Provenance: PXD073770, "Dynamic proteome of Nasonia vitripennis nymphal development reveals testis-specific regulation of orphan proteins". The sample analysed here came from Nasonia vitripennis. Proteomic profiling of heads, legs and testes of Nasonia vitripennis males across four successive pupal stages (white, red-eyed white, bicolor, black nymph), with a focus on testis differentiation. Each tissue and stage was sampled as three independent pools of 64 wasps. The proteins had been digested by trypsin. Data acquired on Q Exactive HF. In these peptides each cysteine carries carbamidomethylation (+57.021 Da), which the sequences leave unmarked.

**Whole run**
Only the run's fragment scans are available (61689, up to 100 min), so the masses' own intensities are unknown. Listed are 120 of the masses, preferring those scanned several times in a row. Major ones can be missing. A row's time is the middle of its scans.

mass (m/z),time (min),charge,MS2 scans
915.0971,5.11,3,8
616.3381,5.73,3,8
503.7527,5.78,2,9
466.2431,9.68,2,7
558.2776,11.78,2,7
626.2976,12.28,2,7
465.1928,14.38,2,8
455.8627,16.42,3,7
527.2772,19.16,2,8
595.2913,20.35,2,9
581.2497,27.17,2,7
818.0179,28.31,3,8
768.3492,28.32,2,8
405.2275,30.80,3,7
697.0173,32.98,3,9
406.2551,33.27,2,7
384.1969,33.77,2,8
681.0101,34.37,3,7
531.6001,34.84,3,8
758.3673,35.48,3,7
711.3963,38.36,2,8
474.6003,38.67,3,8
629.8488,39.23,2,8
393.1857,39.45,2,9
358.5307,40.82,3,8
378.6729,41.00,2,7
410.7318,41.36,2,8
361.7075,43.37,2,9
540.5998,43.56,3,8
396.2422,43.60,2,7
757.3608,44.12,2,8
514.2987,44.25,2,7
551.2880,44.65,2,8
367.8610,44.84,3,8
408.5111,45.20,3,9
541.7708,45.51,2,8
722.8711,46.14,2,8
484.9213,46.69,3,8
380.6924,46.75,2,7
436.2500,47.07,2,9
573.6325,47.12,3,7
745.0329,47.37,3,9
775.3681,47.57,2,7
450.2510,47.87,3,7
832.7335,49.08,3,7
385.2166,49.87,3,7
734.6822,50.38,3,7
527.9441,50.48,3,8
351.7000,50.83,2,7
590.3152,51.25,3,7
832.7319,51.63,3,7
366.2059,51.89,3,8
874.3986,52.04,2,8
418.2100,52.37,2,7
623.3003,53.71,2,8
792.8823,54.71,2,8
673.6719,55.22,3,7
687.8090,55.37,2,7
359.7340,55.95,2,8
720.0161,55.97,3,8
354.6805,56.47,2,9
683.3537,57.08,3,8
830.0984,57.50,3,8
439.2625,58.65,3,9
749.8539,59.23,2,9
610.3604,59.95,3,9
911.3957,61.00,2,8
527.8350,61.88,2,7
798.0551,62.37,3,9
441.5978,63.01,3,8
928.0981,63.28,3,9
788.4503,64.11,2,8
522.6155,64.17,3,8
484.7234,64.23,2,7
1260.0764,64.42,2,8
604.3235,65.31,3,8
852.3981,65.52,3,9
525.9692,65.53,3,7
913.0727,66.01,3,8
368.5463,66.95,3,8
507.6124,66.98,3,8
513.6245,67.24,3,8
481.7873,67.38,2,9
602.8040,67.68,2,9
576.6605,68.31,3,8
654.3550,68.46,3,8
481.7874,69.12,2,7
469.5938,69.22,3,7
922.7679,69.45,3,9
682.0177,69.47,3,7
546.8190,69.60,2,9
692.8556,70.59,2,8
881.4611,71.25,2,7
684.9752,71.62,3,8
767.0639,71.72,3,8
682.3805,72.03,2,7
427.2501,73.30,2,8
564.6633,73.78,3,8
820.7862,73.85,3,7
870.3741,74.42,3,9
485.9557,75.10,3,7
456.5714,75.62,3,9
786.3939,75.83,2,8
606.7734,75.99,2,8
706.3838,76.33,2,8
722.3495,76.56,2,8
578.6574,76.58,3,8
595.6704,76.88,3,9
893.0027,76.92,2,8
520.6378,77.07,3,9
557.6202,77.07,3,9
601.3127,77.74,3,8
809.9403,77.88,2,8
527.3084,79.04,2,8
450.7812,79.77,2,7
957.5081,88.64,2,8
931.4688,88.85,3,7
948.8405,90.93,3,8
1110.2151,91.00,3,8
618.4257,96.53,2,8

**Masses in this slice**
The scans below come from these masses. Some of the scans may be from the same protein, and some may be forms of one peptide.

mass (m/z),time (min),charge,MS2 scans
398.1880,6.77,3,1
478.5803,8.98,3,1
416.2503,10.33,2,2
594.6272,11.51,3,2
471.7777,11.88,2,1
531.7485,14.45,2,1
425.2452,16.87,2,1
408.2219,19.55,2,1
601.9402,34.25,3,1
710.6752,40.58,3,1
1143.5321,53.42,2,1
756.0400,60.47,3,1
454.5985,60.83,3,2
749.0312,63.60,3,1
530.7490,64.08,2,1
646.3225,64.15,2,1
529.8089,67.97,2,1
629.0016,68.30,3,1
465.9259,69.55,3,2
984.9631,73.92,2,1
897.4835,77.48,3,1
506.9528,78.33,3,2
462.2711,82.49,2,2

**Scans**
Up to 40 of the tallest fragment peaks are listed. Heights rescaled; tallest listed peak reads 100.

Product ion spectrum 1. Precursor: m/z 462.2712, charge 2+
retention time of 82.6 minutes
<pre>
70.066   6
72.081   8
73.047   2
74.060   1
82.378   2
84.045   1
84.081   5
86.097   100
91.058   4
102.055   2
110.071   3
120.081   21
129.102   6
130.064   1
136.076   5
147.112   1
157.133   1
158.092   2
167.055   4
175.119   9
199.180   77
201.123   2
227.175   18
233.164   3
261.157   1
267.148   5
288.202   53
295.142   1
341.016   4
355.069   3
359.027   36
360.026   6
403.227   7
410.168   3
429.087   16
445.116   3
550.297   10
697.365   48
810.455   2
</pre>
Fragment assignments:
ion	m/z
y(1) +R	175.12
y(2) +L	288.20
y(3) +D	403.23
y(4) +F	550.30
y(5) +F	697.37
y(6) +I	810.46
b(2) +LI	227.18
y(1)-17	158.09
a(2)	199.18
int. IF-28	233.16
int. IF	261.16
int. FF-28	267.15
int. FF	295.14
int. FFD	410.17
imm L/I	86.10
imm F	120.08
Likeliest peptide: LIFFDLR
P(correct): 99%
Next best: -
Protein: Lysine--tRNA ligase (100114247, A0A7M7GCQ5)

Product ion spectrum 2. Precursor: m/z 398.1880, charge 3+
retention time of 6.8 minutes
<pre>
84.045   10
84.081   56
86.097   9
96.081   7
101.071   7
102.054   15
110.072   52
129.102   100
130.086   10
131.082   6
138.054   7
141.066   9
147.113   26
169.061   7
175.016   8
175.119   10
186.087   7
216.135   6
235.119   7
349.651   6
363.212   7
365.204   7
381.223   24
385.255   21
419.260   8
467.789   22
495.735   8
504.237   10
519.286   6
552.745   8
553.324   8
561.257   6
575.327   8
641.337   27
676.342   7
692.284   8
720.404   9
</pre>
Fragment assignments:
ion	m/z
y(1) +K	147.11
y(3) +PH	381.22
y(5) +PY	641.34
y(8)^2 +NDH	504.24
y(9)^2 +N	561.26
b(2) +AN	186.09
y(1)-18	129.10
y(1)-17	130.09
y(3)-18	363.21
y(9)-17^2	552.75
b(2)-17	169.06
imm K-17	84.08
imm H	110.07
Likeliest peptide: ANNDHPYPHK
P(correct): 99%
Next best: -
Protein: Lysine--tRNA ligase (100114247, A0A7M7GCQ5)

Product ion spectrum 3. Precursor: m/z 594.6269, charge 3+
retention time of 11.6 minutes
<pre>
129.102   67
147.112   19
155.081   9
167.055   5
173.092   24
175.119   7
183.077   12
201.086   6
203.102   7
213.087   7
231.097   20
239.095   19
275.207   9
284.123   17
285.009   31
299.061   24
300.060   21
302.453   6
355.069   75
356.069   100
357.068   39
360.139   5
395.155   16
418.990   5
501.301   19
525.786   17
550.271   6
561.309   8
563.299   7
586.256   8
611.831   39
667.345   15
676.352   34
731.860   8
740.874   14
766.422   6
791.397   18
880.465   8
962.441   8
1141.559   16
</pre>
Fragment assignments:
ion	m/z
y(1) +K	147.11
y(2) +K	275.21
y(4) +PE	501.30
y(6) +HQ	766.42
y(7) +N	880.47
y(9)^2 +AV	525.79
y(10)^2 +A	561.31
y(11)^2 +T	611.83
y(12)^2 +E	676.35
y(13)^2 +E	740.87
y(14)^2 +T	791.40
b(2) +EA	201.09
y(1)-18	129.10
y(12)-18^2	667.35
y(13)-18^2	731.86
b(2)-18	183.08
b(3)-18	284.12
a(2)	173.09
int. TEE	360.14
Likeliest peptide: EATEETAAVNHQPEKK
P(correct): 99%
Next best: -
Protein: Lysine--tRNA ligase (100114247, A0A7M7GCQ5)

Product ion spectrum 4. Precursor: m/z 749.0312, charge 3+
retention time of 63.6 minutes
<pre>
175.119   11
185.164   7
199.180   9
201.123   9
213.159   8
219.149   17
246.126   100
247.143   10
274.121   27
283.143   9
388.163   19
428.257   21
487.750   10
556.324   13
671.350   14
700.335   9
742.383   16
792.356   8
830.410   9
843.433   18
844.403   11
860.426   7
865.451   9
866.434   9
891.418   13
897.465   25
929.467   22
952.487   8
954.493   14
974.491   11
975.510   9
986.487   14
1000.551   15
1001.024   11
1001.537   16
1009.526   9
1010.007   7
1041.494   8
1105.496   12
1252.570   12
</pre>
Fragment assignments:
ion	m/z
y(9)	1000.55
y(12)^2 +M(+15.99)DH	700.34
y(14)^2 +FI	830.41
y(16)^2 +PT	929.47
y(17)^2 +N	986.49
b(2) +CI	274.12
b(3) +N	388.16
b(13)^2	792.36
y(2)-17	201.12
y(16)-64^2	897.47
b(18)-17^2	1041.49
a(2)	246.13
Likeliest peptide: CINPTFIM(+15.99)DHPQIM(+15.99)SPLAK
P(correct): 90%
Next best: -
Protein: Lysine--tRNA ligase (100114247, A0A7M7GCQ5)

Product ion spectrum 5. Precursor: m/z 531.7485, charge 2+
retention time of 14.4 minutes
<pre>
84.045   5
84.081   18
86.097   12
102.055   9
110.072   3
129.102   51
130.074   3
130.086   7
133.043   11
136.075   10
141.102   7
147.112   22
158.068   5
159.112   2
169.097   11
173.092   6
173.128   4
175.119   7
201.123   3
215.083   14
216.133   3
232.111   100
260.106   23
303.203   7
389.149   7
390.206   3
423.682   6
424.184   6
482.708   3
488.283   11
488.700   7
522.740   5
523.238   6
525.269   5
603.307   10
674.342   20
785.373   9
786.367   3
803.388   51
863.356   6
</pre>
Fragment assignments:
ion	m/z
y(1) +K	147.11
y(3) +GV	303.20
y(5) +GQ	488.28
y(6) +D	603.31
y(7) +A	674.34
y(8) +E	803.39
b(2) +CV	260.11
b(3) +E	389.15
y(1)-18	129.10
y(1)-17	130.09
y(8)-18	785.37
y(8)-17	786.37
a(1)	133.04
a(2)	232.11
precursor-18^2	522.74
precursor-17^2	523.24
imm E-18	84.05
imm K-17	84.08
imm E	102.06
Likeliest peptide: CVEADGQGVK
P(correct): 99%
Next best: -
Protein: Polypeptide N-acetylgalactosaminyltransferase (100118765, A0A7M7G3H9)

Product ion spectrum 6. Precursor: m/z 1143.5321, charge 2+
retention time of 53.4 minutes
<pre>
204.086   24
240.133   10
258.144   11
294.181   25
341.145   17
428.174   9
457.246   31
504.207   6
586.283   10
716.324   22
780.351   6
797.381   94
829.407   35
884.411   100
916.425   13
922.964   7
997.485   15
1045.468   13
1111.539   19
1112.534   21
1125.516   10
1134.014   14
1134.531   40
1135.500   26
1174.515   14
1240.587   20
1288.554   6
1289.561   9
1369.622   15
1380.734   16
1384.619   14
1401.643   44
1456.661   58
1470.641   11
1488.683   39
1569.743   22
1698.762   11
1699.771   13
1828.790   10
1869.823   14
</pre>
Fragment assignments:
ion	m/z
y(2) +FK	294.18
y(3) +Y	457.25
y(4) +E	586.28
y(6) +PN	797.38
y(7) +S	884.41
y(8) +I	997.49
y(9) +N	1111.54
y(10) +E	1240.59
y(11) +E	1369.62
y(12) +S	1456.66
y(13) +I	1569.74
y(14) +E	1698.76
y(16) +GN	1869.82
b(2) +KE	258.14
b(7)	716.32
b(8) +I	829.41
b(9) +S	916.43
b(10) +E	1045.47
b(11) +E	1174.52
b(12) +N	1288.55
b(13) +I	1401.64
b(14) +S	1488.68
b(16) +PN	1699.77
b(17) +E	1828.79
y(6)-17	780.35
b(2)-18	240.13
b(13)-17	1384.62
b(14)-18	1470.64
precursor-18^2	1134.01
precursor-17^2	1134.53
int. PNE	341.15
int. SPNE	428.17
int. PNEY	504.21
y(9) isotope	1112.53
b(12) isotope	1289.56
Likeliest peptide: KESAGNEISEENISPNEYFK picked at isotope +1
P(correct): 99%
Next best: -
Protein: Lysine--tRNA ligase (100114247, A0A7M7GCQ5)

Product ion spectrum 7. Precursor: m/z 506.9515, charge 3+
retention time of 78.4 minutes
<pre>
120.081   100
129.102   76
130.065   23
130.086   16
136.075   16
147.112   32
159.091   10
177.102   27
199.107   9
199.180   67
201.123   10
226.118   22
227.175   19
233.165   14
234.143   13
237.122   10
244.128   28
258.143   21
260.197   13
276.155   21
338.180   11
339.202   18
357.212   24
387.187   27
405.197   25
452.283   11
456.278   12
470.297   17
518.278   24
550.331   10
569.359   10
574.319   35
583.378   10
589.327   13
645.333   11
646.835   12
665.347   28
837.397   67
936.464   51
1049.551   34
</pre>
Fragment assignments:
ion	m/z
y(1) +K	147.11
y(2) +E	276.16
y(3) +E	405.20
y(4) +I	518.28
y(5) +F	665.35
y(7) +GD	837.40
y(8) +V	936.46
y(9) +L	1049.55
y(10)^2 +K	589.33
y(11)^2 +D	646.84
b(2) +LL	227.18
b(4) +DK	470.30
b(5) +L	583.38
y(1)-18	129.10
y(1)-17	130.09
y(2)-18	258.14
y(3)-18	387.19
b(4)-18	452.28
a(2)	199.18
int. DK	244.13
int. LDK	357.21
int. DKLV	456.28
imm F	120.08
Likeliest peptide: LLDKLVGDFIEEK
P(correct): 99%
Next best: -
Protein: Lysine--tRNA ligase (100114247, A0A7M7GCQ5)

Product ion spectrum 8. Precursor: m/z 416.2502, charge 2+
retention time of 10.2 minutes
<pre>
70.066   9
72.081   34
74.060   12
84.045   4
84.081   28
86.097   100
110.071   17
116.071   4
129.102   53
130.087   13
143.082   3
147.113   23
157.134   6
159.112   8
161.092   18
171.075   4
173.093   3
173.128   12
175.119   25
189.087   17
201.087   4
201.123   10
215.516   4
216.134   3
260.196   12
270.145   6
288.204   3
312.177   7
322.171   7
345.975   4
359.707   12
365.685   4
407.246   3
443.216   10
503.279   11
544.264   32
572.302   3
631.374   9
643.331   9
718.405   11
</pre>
Fragment assignments:
ion	m/z
y(1) +K	147.11
y(2) +L	260.20
y(4) +NE	503.28
y(5) +K	631.37
y(6) +S	718.41
y(6)^2	359.71
b(2) +LS	201.12
b(5) +KNE	572.30
y(1)-18	129.10
y(1)-17	130.09
a(2)	173.13
precursor-18^2	407.25
imm E-18	84.05
imm K-17	84.08
imm L/I	86.10
Likeliest peptide: LSKNELK
P(correct): 99%
Next best: -
Protein: Lysine--tRNA ligase (100114247, A0A7M7GCQ5)

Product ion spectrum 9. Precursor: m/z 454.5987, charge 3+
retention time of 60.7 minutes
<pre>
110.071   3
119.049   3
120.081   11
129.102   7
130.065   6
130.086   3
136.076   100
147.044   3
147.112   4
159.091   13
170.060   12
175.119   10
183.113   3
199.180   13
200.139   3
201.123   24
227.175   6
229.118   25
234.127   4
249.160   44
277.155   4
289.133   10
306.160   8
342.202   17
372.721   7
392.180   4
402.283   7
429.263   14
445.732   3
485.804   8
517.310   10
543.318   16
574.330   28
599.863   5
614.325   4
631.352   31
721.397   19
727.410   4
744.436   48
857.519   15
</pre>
Fragment assignments:
ion	m/z
y(1) +R	175.12
y(3) +KV	402.28
y(4) +D	517.31
y(5) +N	631.35
y(6) +I	744.44
y(6)^2	372.72
y(7) +I	857.52
y(7)^2	429.26
y(8)^2 +L	485.80
y(9)^2 +D	543.32
y(10)^2 +L	599.86
b(2) +YL	277.16
b(3) +D	392.18
y(5)-17	614.33
y(6)-17	727.41
a(2)	249.16
int. LI-28	199.18
int. LD-28	201.12
int. LI	227.18
int. LD	229.12
int. LDL	342.20
imm Y	136.08
Likeliest peptide: YLDLIINDKVR
P(correct): 99%
Next best: -
Protein: Lysine--tRNA ligase (100114247, A0A7M7GCQ5)

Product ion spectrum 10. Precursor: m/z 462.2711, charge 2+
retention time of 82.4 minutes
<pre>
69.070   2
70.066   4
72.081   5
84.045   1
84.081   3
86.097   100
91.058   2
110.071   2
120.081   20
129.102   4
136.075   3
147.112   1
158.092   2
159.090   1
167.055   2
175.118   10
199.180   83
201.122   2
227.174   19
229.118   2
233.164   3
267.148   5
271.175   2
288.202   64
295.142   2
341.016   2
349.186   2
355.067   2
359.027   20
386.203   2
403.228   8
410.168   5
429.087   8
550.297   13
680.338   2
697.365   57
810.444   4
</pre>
The same precursor as scan 1 and at about the same time. Recurring here: that scan's b(2), y(1), y(2), y(3), y(4), y(5) and y(6).
Fragment assignments:
ion	m/z
y(1) +R	175.12
y(2) +L	288.20
y(3) +D	403.23
y(4) +F	550.30
y(5) +F	697.37
y(5)^2	349.19
y(6) +I	810.44
b(2) +LI	227.17
y(1)-17	158.09
y(2)-17	271.18
y(3)-17	386.20
y(5)-17	680.34
a(2)	199.18
int. DL-28	201.12
int. DL	229.12
int. FF-28	267.15
int. FF	295.14
int. FFD	410.17
imm L/I	86.10
imm F	120.08
Likeliest peptide: LIFFDLR
P(correct): 99%
Next best: -
Protein: Lysine--tRNA ligase (100114247, A0A7M7GCQ5)

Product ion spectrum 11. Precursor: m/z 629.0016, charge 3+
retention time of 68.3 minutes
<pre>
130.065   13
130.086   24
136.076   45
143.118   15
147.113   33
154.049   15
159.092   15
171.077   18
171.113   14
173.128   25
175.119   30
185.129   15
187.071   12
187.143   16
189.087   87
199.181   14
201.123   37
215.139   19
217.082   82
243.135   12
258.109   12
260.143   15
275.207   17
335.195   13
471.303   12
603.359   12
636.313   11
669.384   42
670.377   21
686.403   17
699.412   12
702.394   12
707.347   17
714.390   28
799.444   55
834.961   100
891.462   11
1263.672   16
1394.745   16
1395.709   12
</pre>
Fragment assignments:
ion	m/z
y(1) +K	147.11
y(2) +K	275.21
y(11)^2	714.39
y(13)^2 +GL	799.44
y(14)^2 +A	834.96
b(2) +SE	217.08
y(1)-17	130.09
a(2)	189.09
int. GL-28	143.12
int. GL	171.11
int. LT-28	187.14
int. LT	215.14
int. EL	243.14
int. EAG	258.11
int. MK	260.14
Likeliest peptide: SEAGLTERFELFVMKK
P(correct): 90%
Next best: -
Protein: Lysine--tRNA ligase (100114247, A0A7M7GCQ5)

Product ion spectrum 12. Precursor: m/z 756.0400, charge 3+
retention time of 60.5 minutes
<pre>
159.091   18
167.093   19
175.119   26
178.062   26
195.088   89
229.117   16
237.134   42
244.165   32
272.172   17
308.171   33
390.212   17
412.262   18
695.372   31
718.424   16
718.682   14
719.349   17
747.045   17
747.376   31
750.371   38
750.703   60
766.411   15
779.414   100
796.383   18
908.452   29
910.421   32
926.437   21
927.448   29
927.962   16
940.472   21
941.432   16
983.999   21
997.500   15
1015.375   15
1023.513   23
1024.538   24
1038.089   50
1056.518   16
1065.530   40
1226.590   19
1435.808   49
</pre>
Fragment assignments:
ion	m/z
y(1) +R	175.12
y(6)	779.41
y(6)^2	390.21
y(7) +E	908.45
y(10) +GNF	1226.59
b(2) +VH	237.13
b(3) +A	308.17
b(9)	926.44
Likeliest peptide: VHAPEFTSGLGNFEPEIQHR picked at isotope +1
P(correct): 90%
Next best: -
Protein: Polypeptide N-acetylgalactosaminyltransferase (100118765, A0A7M7G3H9)

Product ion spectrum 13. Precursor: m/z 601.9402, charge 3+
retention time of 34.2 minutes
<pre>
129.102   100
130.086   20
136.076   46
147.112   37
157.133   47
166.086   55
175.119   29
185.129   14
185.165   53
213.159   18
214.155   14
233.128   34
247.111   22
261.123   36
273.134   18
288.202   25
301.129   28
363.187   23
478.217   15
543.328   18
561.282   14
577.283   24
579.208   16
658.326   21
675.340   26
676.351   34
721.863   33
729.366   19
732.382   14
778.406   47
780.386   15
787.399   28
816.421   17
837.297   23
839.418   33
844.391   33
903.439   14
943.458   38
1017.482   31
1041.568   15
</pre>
Fragment assignments:
ion	m/z
y(1) +K	147.11
y(3) +TD	363.19
y(4) +D	478.22
y(5) +V	577.28
y(6) +V	676.35
y(7) +Y	839.42
b(2) +HY	301.13
b(6)	837.30
y(1)-18	129.10
y(1)-17	130.09
a(2)	273.13
imm Y	136.08
Likeliest peptide: HYYDEEKYVVDTDK
P(correct): 99%
Next best: -
Protein: Lysine--tRNA ligase (100114247, A0A7M7GCQ5)

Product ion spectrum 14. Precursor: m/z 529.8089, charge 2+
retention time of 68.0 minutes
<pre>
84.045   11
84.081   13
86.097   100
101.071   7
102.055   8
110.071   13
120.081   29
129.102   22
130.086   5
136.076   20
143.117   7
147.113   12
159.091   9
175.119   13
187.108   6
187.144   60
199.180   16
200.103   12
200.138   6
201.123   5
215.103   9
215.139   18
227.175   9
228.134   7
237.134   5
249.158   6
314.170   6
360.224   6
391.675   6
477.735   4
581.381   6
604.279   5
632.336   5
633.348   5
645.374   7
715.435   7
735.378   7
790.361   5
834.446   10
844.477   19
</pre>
Fragment assignments:
ion	m/z
y(1) +K	147.11
y(3) +NV	360.22
y(6) +ELL	715.44
y(7) +E	844.48
b(2) +TL	215.14
y(1)-18	129.10
y(1)-17	130.09
a(2)	187.14
int. LL-28	199.18
int. LN-28	200.14
int. LL	227.18
int. LN	228.13
imm E-18	84.05
imm K-17	84.08
imm L/I	86.10
imm E	102.06
Likeliest peptide: TLEELLNVK
P(correct): 99%
Next best: -
Protein: Lysine--tRNA ligase (100114247, A0A7M7GCQ5)

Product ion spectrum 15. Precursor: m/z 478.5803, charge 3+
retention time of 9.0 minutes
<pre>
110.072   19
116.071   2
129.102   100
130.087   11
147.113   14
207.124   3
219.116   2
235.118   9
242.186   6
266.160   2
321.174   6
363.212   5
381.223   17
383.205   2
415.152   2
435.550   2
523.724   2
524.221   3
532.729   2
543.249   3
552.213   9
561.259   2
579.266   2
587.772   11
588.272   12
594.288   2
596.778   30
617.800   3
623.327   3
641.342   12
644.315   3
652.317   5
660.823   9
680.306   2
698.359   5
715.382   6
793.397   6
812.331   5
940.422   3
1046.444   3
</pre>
Against scan 2, this peptide measures about 241.18 Da heavier. Recurring here: that scan's y(1), y(3), y(5) and y(9)^2.
Fragment assignments:
ion	m/z
y(1) +K	147.11
y(3) +PH	381.22
y(5) +PY	641.34
y(5)^2	321.17
y(9)^2	561.26
y(10)^2 +A	596.78
y(11)^2 +K	660.82
b(2) +LK	242.19
b(7)	793.40
b(11)^2	644.32
y(1)-18	129.10
y(1)-17	130.09
y(2)-18	266.16
y(3)-18	363.21
y(10)-18^2	587.77
y(11)-17^2	652.32
int. HP-28	207.12
int. HP	235.12
imm H	110.07
y(10)-18^2 isotope	588.27
Likeliest peptide: LKANNDHPYPHK
P(correct): 99%
Next best: -
Protein: Lysine--tRNA ligase (100114247, A0A7M7GCQ5)

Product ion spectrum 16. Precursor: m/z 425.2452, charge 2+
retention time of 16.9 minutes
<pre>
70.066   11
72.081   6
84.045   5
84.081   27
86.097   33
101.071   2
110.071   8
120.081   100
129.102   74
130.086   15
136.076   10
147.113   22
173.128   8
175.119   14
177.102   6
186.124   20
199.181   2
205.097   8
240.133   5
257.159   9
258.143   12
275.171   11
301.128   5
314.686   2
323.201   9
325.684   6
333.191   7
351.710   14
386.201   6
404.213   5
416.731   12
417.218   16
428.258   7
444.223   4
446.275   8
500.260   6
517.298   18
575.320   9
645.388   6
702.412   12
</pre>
Fragment assignments:
ion	m/z
y(1) +K	147.11
y(2) +Q	275.17
y(3) +E	404.21
y(5) +IK	645.39
y(5)^2	323.20
b(2) +GF	205.10
b(4) +IK	446.28
b(5) +E	575.32
y(1)-18	129.10
y(1)-17	130.09
y(2)-18	257.16
y(2)-17	258.14
y(3)-18	386.20
y(5)-17^2	314.69
a(2)	177.10
precursor-17^2	416.73
imm E-18	84.05
imm K-17	84.08
imm L/I	86.10
imm Q	101.07
imm F	120.08
Likeliest peptide: GFIKEQK
P(correct): 55%
Next best: GFKIEQK, 30%
The peaks leave doubt about the order of one residue pair.
Protein: Polypeptide N-acetylgalactosaminyltransferase (100118765, A0A7M7G3H9), if the peptide is right

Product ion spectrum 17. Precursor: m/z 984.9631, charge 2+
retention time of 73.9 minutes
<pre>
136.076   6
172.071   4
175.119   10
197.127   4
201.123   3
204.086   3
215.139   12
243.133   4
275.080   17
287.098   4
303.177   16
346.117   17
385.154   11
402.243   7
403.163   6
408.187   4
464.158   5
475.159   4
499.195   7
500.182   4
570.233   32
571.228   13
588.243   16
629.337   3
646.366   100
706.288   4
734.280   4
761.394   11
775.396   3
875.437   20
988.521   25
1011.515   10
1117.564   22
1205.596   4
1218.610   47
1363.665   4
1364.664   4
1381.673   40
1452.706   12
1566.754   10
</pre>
Fragment assignments:
ion	m/z
y(1) +R	175.12
y(2) +Q	303.18
y(3) +V	402.24
y(5) +PF	646.37
y(6) +D	761.39
y(7) +N	875.44
y(8) +L	988.52
y(9) +E	1117.56
y(10) +T	1218.61
y(11) +Y	1381.67
y(12) +A	1452.71
y(13) +N	1566.75
b(2) +EI	243.13
b(3) +C	403.16
b(5) +NA	588.24
y(5)-17	629.34
y(11)-18	1363.67
b(3)-18	385.15
b(4)-18	499.20
b(4)-17	500.18
b(5)-18	570.23
b(6)-17	734.28
a(2)	215.14
int. CN	275.08
int. CNA	346.12
imm Y	136.08
y(11)-18 isotope	1364.66
Likeliest peptide: EICNAYTELNDPFVQR
P(correct): 99%
Next best: -
Protein: Lysine--tRNA ligase (100114247, A0A7M7GCQ5)

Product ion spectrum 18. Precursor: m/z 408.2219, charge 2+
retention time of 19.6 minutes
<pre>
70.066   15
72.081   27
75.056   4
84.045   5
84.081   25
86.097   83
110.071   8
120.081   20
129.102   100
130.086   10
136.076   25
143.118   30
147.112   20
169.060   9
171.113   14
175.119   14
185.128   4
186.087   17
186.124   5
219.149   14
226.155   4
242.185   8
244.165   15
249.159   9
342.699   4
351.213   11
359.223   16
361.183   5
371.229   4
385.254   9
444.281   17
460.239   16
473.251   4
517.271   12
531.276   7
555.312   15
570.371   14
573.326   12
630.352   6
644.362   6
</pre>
Fragment assignments:
ion	m/z
y(1) +R	175.12
y(3) +GE	361.18
y(5) +GV	517.27
y(6) +L	630.35
b(2) +GQ	186.09
b(2)-17	169.06
imm V	72.08
imm E-18	84.05
imm L/I	86.10
Likeliest peptide: GQLGVGER
P(correct): 95%
Next best: -
Protein: Polypeptide N-acetylgalactosaminyltransferase (100118765, A0A7M7G3H9)
Further peaks fit a co-eluting peptide: LKEPSLK [z=2] - y(1) 147.11, b(2) 242.19, b(3) 371.23, y(4) 444.28, b(5) 555.31, y(5) 573.33

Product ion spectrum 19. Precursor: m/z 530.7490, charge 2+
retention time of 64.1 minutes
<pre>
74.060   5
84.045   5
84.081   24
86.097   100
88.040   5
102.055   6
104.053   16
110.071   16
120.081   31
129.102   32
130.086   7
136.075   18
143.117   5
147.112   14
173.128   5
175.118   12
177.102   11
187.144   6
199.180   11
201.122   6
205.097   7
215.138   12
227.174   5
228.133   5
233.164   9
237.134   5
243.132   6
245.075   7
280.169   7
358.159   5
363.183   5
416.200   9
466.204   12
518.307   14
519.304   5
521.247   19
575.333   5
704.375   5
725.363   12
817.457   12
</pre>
Fragment assignments:
ion	m/z
y(1) +K	147.11
y(6)	725.36
y(6)^2	363.18
b(2) +GF	205.10
y(1)-18	129.10
y(1)-17	130.09
a(2)	177.10
imm K-17	84.08
imm M	104.05
imm F	120.08
imm Y	136.08
Likeliest peptide: GFMPYNFGK
P(correct): 90%
Next best: -
Protein: Polypeptide N-acetylgalactosaminyltransferase (100118765, A0A7M7G3H9)

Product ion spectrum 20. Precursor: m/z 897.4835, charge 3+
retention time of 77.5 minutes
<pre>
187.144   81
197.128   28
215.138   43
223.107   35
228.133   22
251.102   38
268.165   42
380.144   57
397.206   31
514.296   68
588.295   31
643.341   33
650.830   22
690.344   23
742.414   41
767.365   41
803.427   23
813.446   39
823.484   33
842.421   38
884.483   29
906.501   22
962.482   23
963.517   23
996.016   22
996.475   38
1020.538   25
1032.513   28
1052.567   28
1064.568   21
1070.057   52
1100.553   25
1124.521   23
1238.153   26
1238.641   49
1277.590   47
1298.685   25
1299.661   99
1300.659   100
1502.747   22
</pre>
Fragment assignments:
ion	m/z
y(5)	588.30
y(11)	1277.59
y(13) +PK	1502.75
y(17)^2	996.02
y(18)^2 +L	1052.57
y(21)^2 +EEL	1238.15
b(2) +TL	215.14
b(7)	813.45
b(2)-18	197.13
a(2)	187.14
Likeliest peptide: TLEELLNVKFPKPTEFNTPETNK picked at isotope +1
P(correct): 85%
Next best: -
Protein: Lysine--tRNA ligase (100114247, A0A7M7GCQ5)

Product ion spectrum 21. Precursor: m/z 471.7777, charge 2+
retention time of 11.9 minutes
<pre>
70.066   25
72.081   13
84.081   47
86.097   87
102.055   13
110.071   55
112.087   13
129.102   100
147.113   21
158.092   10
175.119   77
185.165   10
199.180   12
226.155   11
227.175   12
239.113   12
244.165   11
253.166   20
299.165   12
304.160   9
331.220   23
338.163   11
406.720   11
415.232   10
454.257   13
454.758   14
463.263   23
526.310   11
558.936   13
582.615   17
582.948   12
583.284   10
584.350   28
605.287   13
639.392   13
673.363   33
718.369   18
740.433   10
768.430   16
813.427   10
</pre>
Fragment assignments:
ion	m/z
y(1) +R	175.12
y(2) +E	304.16
y(6)	673.36
y(7)^2 +R	415.23
b(5)	526.31
b(6) +I	639.39
b(7) +E	768.43
y(1)-17	158.09
y(7)-17^2	406.72
b(2)-17	253.17
precursor-17^2	463.26
imm L/I	86.10
imm E	102.06
imm R-17	112.09
Likeliest peptide: LRGQAIER
P(correct): 99%
Next best: -
Protein: Lysine--tRNA ligase (100114247, A0A7M7GCQ5)

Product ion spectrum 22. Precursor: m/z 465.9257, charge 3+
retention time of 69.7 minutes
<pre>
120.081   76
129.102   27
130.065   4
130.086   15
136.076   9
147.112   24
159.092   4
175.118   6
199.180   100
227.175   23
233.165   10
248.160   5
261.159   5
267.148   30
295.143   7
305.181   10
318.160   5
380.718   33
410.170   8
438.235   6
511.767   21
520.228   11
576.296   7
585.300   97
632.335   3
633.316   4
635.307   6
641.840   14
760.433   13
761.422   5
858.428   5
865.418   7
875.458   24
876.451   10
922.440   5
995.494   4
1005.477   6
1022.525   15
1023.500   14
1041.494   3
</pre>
Compared with scan 1, the neutral mass is about 472.23 Da heavier. Shared peaks include that scan's b(2). Shifted by that mass: that scan's y(2) to 760.43 (y(7) here), y(3) to 875.46 (y(8) here), y(4) to 1022.53 (y(9) here).
Fragment assignments:
ion	m/z
y(1) +K	147.11
y(2) +T	248.16
y(3) +G	305.18
y(7)	760.43
y(7)^2	380.72
y(8) +D	875.46
y(8)^2	438.24
y(9) +F	1022.53
y(9)^2	511.77
y(10)^2 +F	585.30
y(11)^2 +I	641.84
b(2) +LI	227.18
y(1)-18	129.10
y(1)-17	130.09
y(8)-17	858.43
y(10)-18^2	576.30
a(2)	199.18
int. IF-28	233.17
int. IF	261.16
int. FF-28	267.15
int. FF	295.14
int. FFD	410.17
imm F	120.08
Likeliest peptide: LIFFDLRGEGTK
P(correct): 99%
Next best: -
Protein: Lysine--tRNA ligase (100114247, A0A7M7GCQ5)

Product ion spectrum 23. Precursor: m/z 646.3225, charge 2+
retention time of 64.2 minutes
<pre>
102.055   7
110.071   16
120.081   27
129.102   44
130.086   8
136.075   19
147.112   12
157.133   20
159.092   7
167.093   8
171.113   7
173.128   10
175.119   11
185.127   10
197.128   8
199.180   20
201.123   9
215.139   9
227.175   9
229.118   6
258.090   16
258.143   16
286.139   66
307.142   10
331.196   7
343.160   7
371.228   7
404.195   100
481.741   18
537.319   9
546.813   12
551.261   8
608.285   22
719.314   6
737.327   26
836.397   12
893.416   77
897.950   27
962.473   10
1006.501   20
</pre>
Fragment assignments:
ion	m/z
y(1) +K	147.11
y(2) +C	307.14
y(3) +P	404.20
y(4) +F	551.26
y(5) +G	608.29
y(6) +E	737.33
y(7) +V	836.40
y(8) +G	893.42
y(9) +I	1006.50
b(3) +GDI	286.14
y(1)-18	129.10
y(1)-17	130.09
y(6)-18	719.31
a(3)	258.14
int. IG	171.11
int. II-28	199.18
int. DI-28	201.12
int. II	227.18
int. DI	229.12
int. PC	258.09
int. GVEG	343.16
imm E	102.06
imm F	120.08
Likeliest peptide: GDIIGVEGFPCK
P(correct): 99%
Next best: -
Protein: Lysine--tRNA ligase (100114247, A0A7M7GCQ5)

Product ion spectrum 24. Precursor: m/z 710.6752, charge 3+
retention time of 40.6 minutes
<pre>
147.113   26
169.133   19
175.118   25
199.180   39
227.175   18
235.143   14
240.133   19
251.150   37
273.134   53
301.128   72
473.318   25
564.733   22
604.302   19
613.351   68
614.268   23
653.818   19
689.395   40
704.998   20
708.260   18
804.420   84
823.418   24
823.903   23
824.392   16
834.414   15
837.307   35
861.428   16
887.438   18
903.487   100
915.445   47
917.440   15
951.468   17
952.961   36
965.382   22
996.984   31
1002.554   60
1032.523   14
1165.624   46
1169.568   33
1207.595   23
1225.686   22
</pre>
Against scan 13, the neutral mass is about 326.20 Da heavier. Recurring here: that scan's b(2) and b(6). Moved by the same mass: scan 13's y(1) to 473.32 (y(4) here), y(3) to 689.40 (y(6) here), y(4) to 804.42 (y(7) here), y(5) to 903.49 (y(8) here), y(6) to 1002.55 (y(9) here).
Fragment assignments:
ion	m/z
y(1) +R	175.12
y(4) +KIG	473.32
y(6) +TD	689.40
y(7) +D	804.42
y(8) +V	903.49
y(9) +V	1002.55
y(10) +Y	1165.62
y(15)^2	915.45
y(16)^2 +Y	996.98
b(2) +HY	301.13
b(5) +YDE	708.26
b(6) +E	837.31
b(8)^2 +KY	564.73
b(9)^2 +V	614.27
a(2)	273.13
precursor-17^3	705.00
Likeliest peptide: HYYDEEKYVVDTDKIGR
P(correct): 99%
Next best: -
Protein: Lysine--tRNA ligase (100114247, A0A7M7GCQ5)

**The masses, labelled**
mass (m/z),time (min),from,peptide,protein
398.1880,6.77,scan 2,ANNDHPYPHK,Lysine--tRNA ligase (A0A7M7GCQ5)
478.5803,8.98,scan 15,LKANNDHPYPHK,Lysine--tRNA ligase (A0A7M7GCQ5)
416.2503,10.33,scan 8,LSKNELK,Lysine--tRNA ligase (A0A7M7GCQ5)
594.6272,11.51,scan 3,EATEETAAVNHQPEKK,Lysine--tRNA ligase (A0A7M7GCQ5)
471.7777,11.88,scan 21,LRGQAIER,Lysine--tRNA ligase (A0A7M7GCQ5)
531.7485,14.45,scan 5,CVEADGQGVK,Polypeptide N-acetylgalactosaminyltransferase (A0A7M7G3H9)
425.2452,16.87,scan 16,GFIKEQK (uncertain),"Polypeptide N-acetylgalactosaminyltransferase (A0A7M7G3H9), if the peptide is right"
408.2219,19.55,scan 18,GQLGVGER,Polypeptide N-acetylgalactosaminyltransferase (A0A7M7G3H9)
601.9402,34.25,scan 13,HYYDEEKYVVDTDK,Lysine--tRNA ligase (A0A7M7GCQ5)
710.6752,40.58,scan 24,HYYDEEKYVVDTDKIGR,Lysine--tRNA ligase (A0A7M7GCQ5)
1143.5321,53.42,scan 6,KESAGNEISEENISPNEYFK picked at isotope +1,Lysine--tRNA ligase (A0A7M7GCQ5)
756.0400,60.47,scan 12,VHAPEFTSGLGNFEPEIQHR picked at isotope +1,Polypeptide N-acetylgalactosaminyltransferase (A0A7M7G3H9)
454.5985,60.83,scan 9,YLDLIINDKVR,Lysine--tRNA ligase (A0A7M7GCQ5)
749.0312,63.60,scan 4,CINPTFIM(+15.99)DHPQIM(+15.99)SPLAK,Lysine--tRNA ligase (A0A7M7GCQ5)
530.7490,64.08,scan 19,GFMPYNFGK,Polypeptide N-acetylgalactosaminyltransferase (A0A7M7G3H9)
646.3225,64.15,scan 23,GDIIGVEGFPCK,Lysine--tRNA ligase (A0A7M7GCQ5)
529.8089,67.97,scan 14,TLEELLNVK,Lysine--tRNA ligase (A0A7M7GCQ5)
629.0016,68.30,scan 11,SEAGLTERFELFVMKK,Lysine--tRNA ligase (A0A7M7GCQ5)
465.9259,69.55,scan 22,LIFFDLRGEGTK,Lysine--tRNA ligase (A0A7M7GCQ5)
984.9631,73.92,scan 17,EICNAYTELNDPFVQR,Lysine--tRNA ligase (A0A7M7GCQ5)
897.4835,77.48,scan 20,TLEELLNVKFPKPTEFNTPETNK picked at isotope +1,Lysine--tRNA ligase (A0A7M7GCQ5)
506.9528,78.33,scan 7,LLDKLVGDFIEEK,Lysine--tRNA ligase (A0A7M7GCQ5)
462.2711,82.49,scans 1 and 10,LIFFDLR,Lysine--tRNA ligase (A0A7M7GCQ5)

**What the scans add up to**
- Scans 1, 2, 3, 4, 6, 7, 8, 9, 10, 11, 13, 14, 15, 17, 20, 21, 22, 23 and 24: 18 peptides of Lysine--tRNA ligase (100114247, A0A7M7GCQ5). These scans cover residues 11-17, 45-84, 129-140, 149-177, 218-228, 386-408, 430-461, 465-496 and 570-585 of its 585 residues.
- Scans 5, 12, 18 and 19: 4 peptides of Polypeptide N-acetylgalactosaminyltransferase (100118765, A0A7M7G3H9). These scans cover residues 54-73, 368-376 and 503-520 of its 583 residues. Scan 16 may belong here too.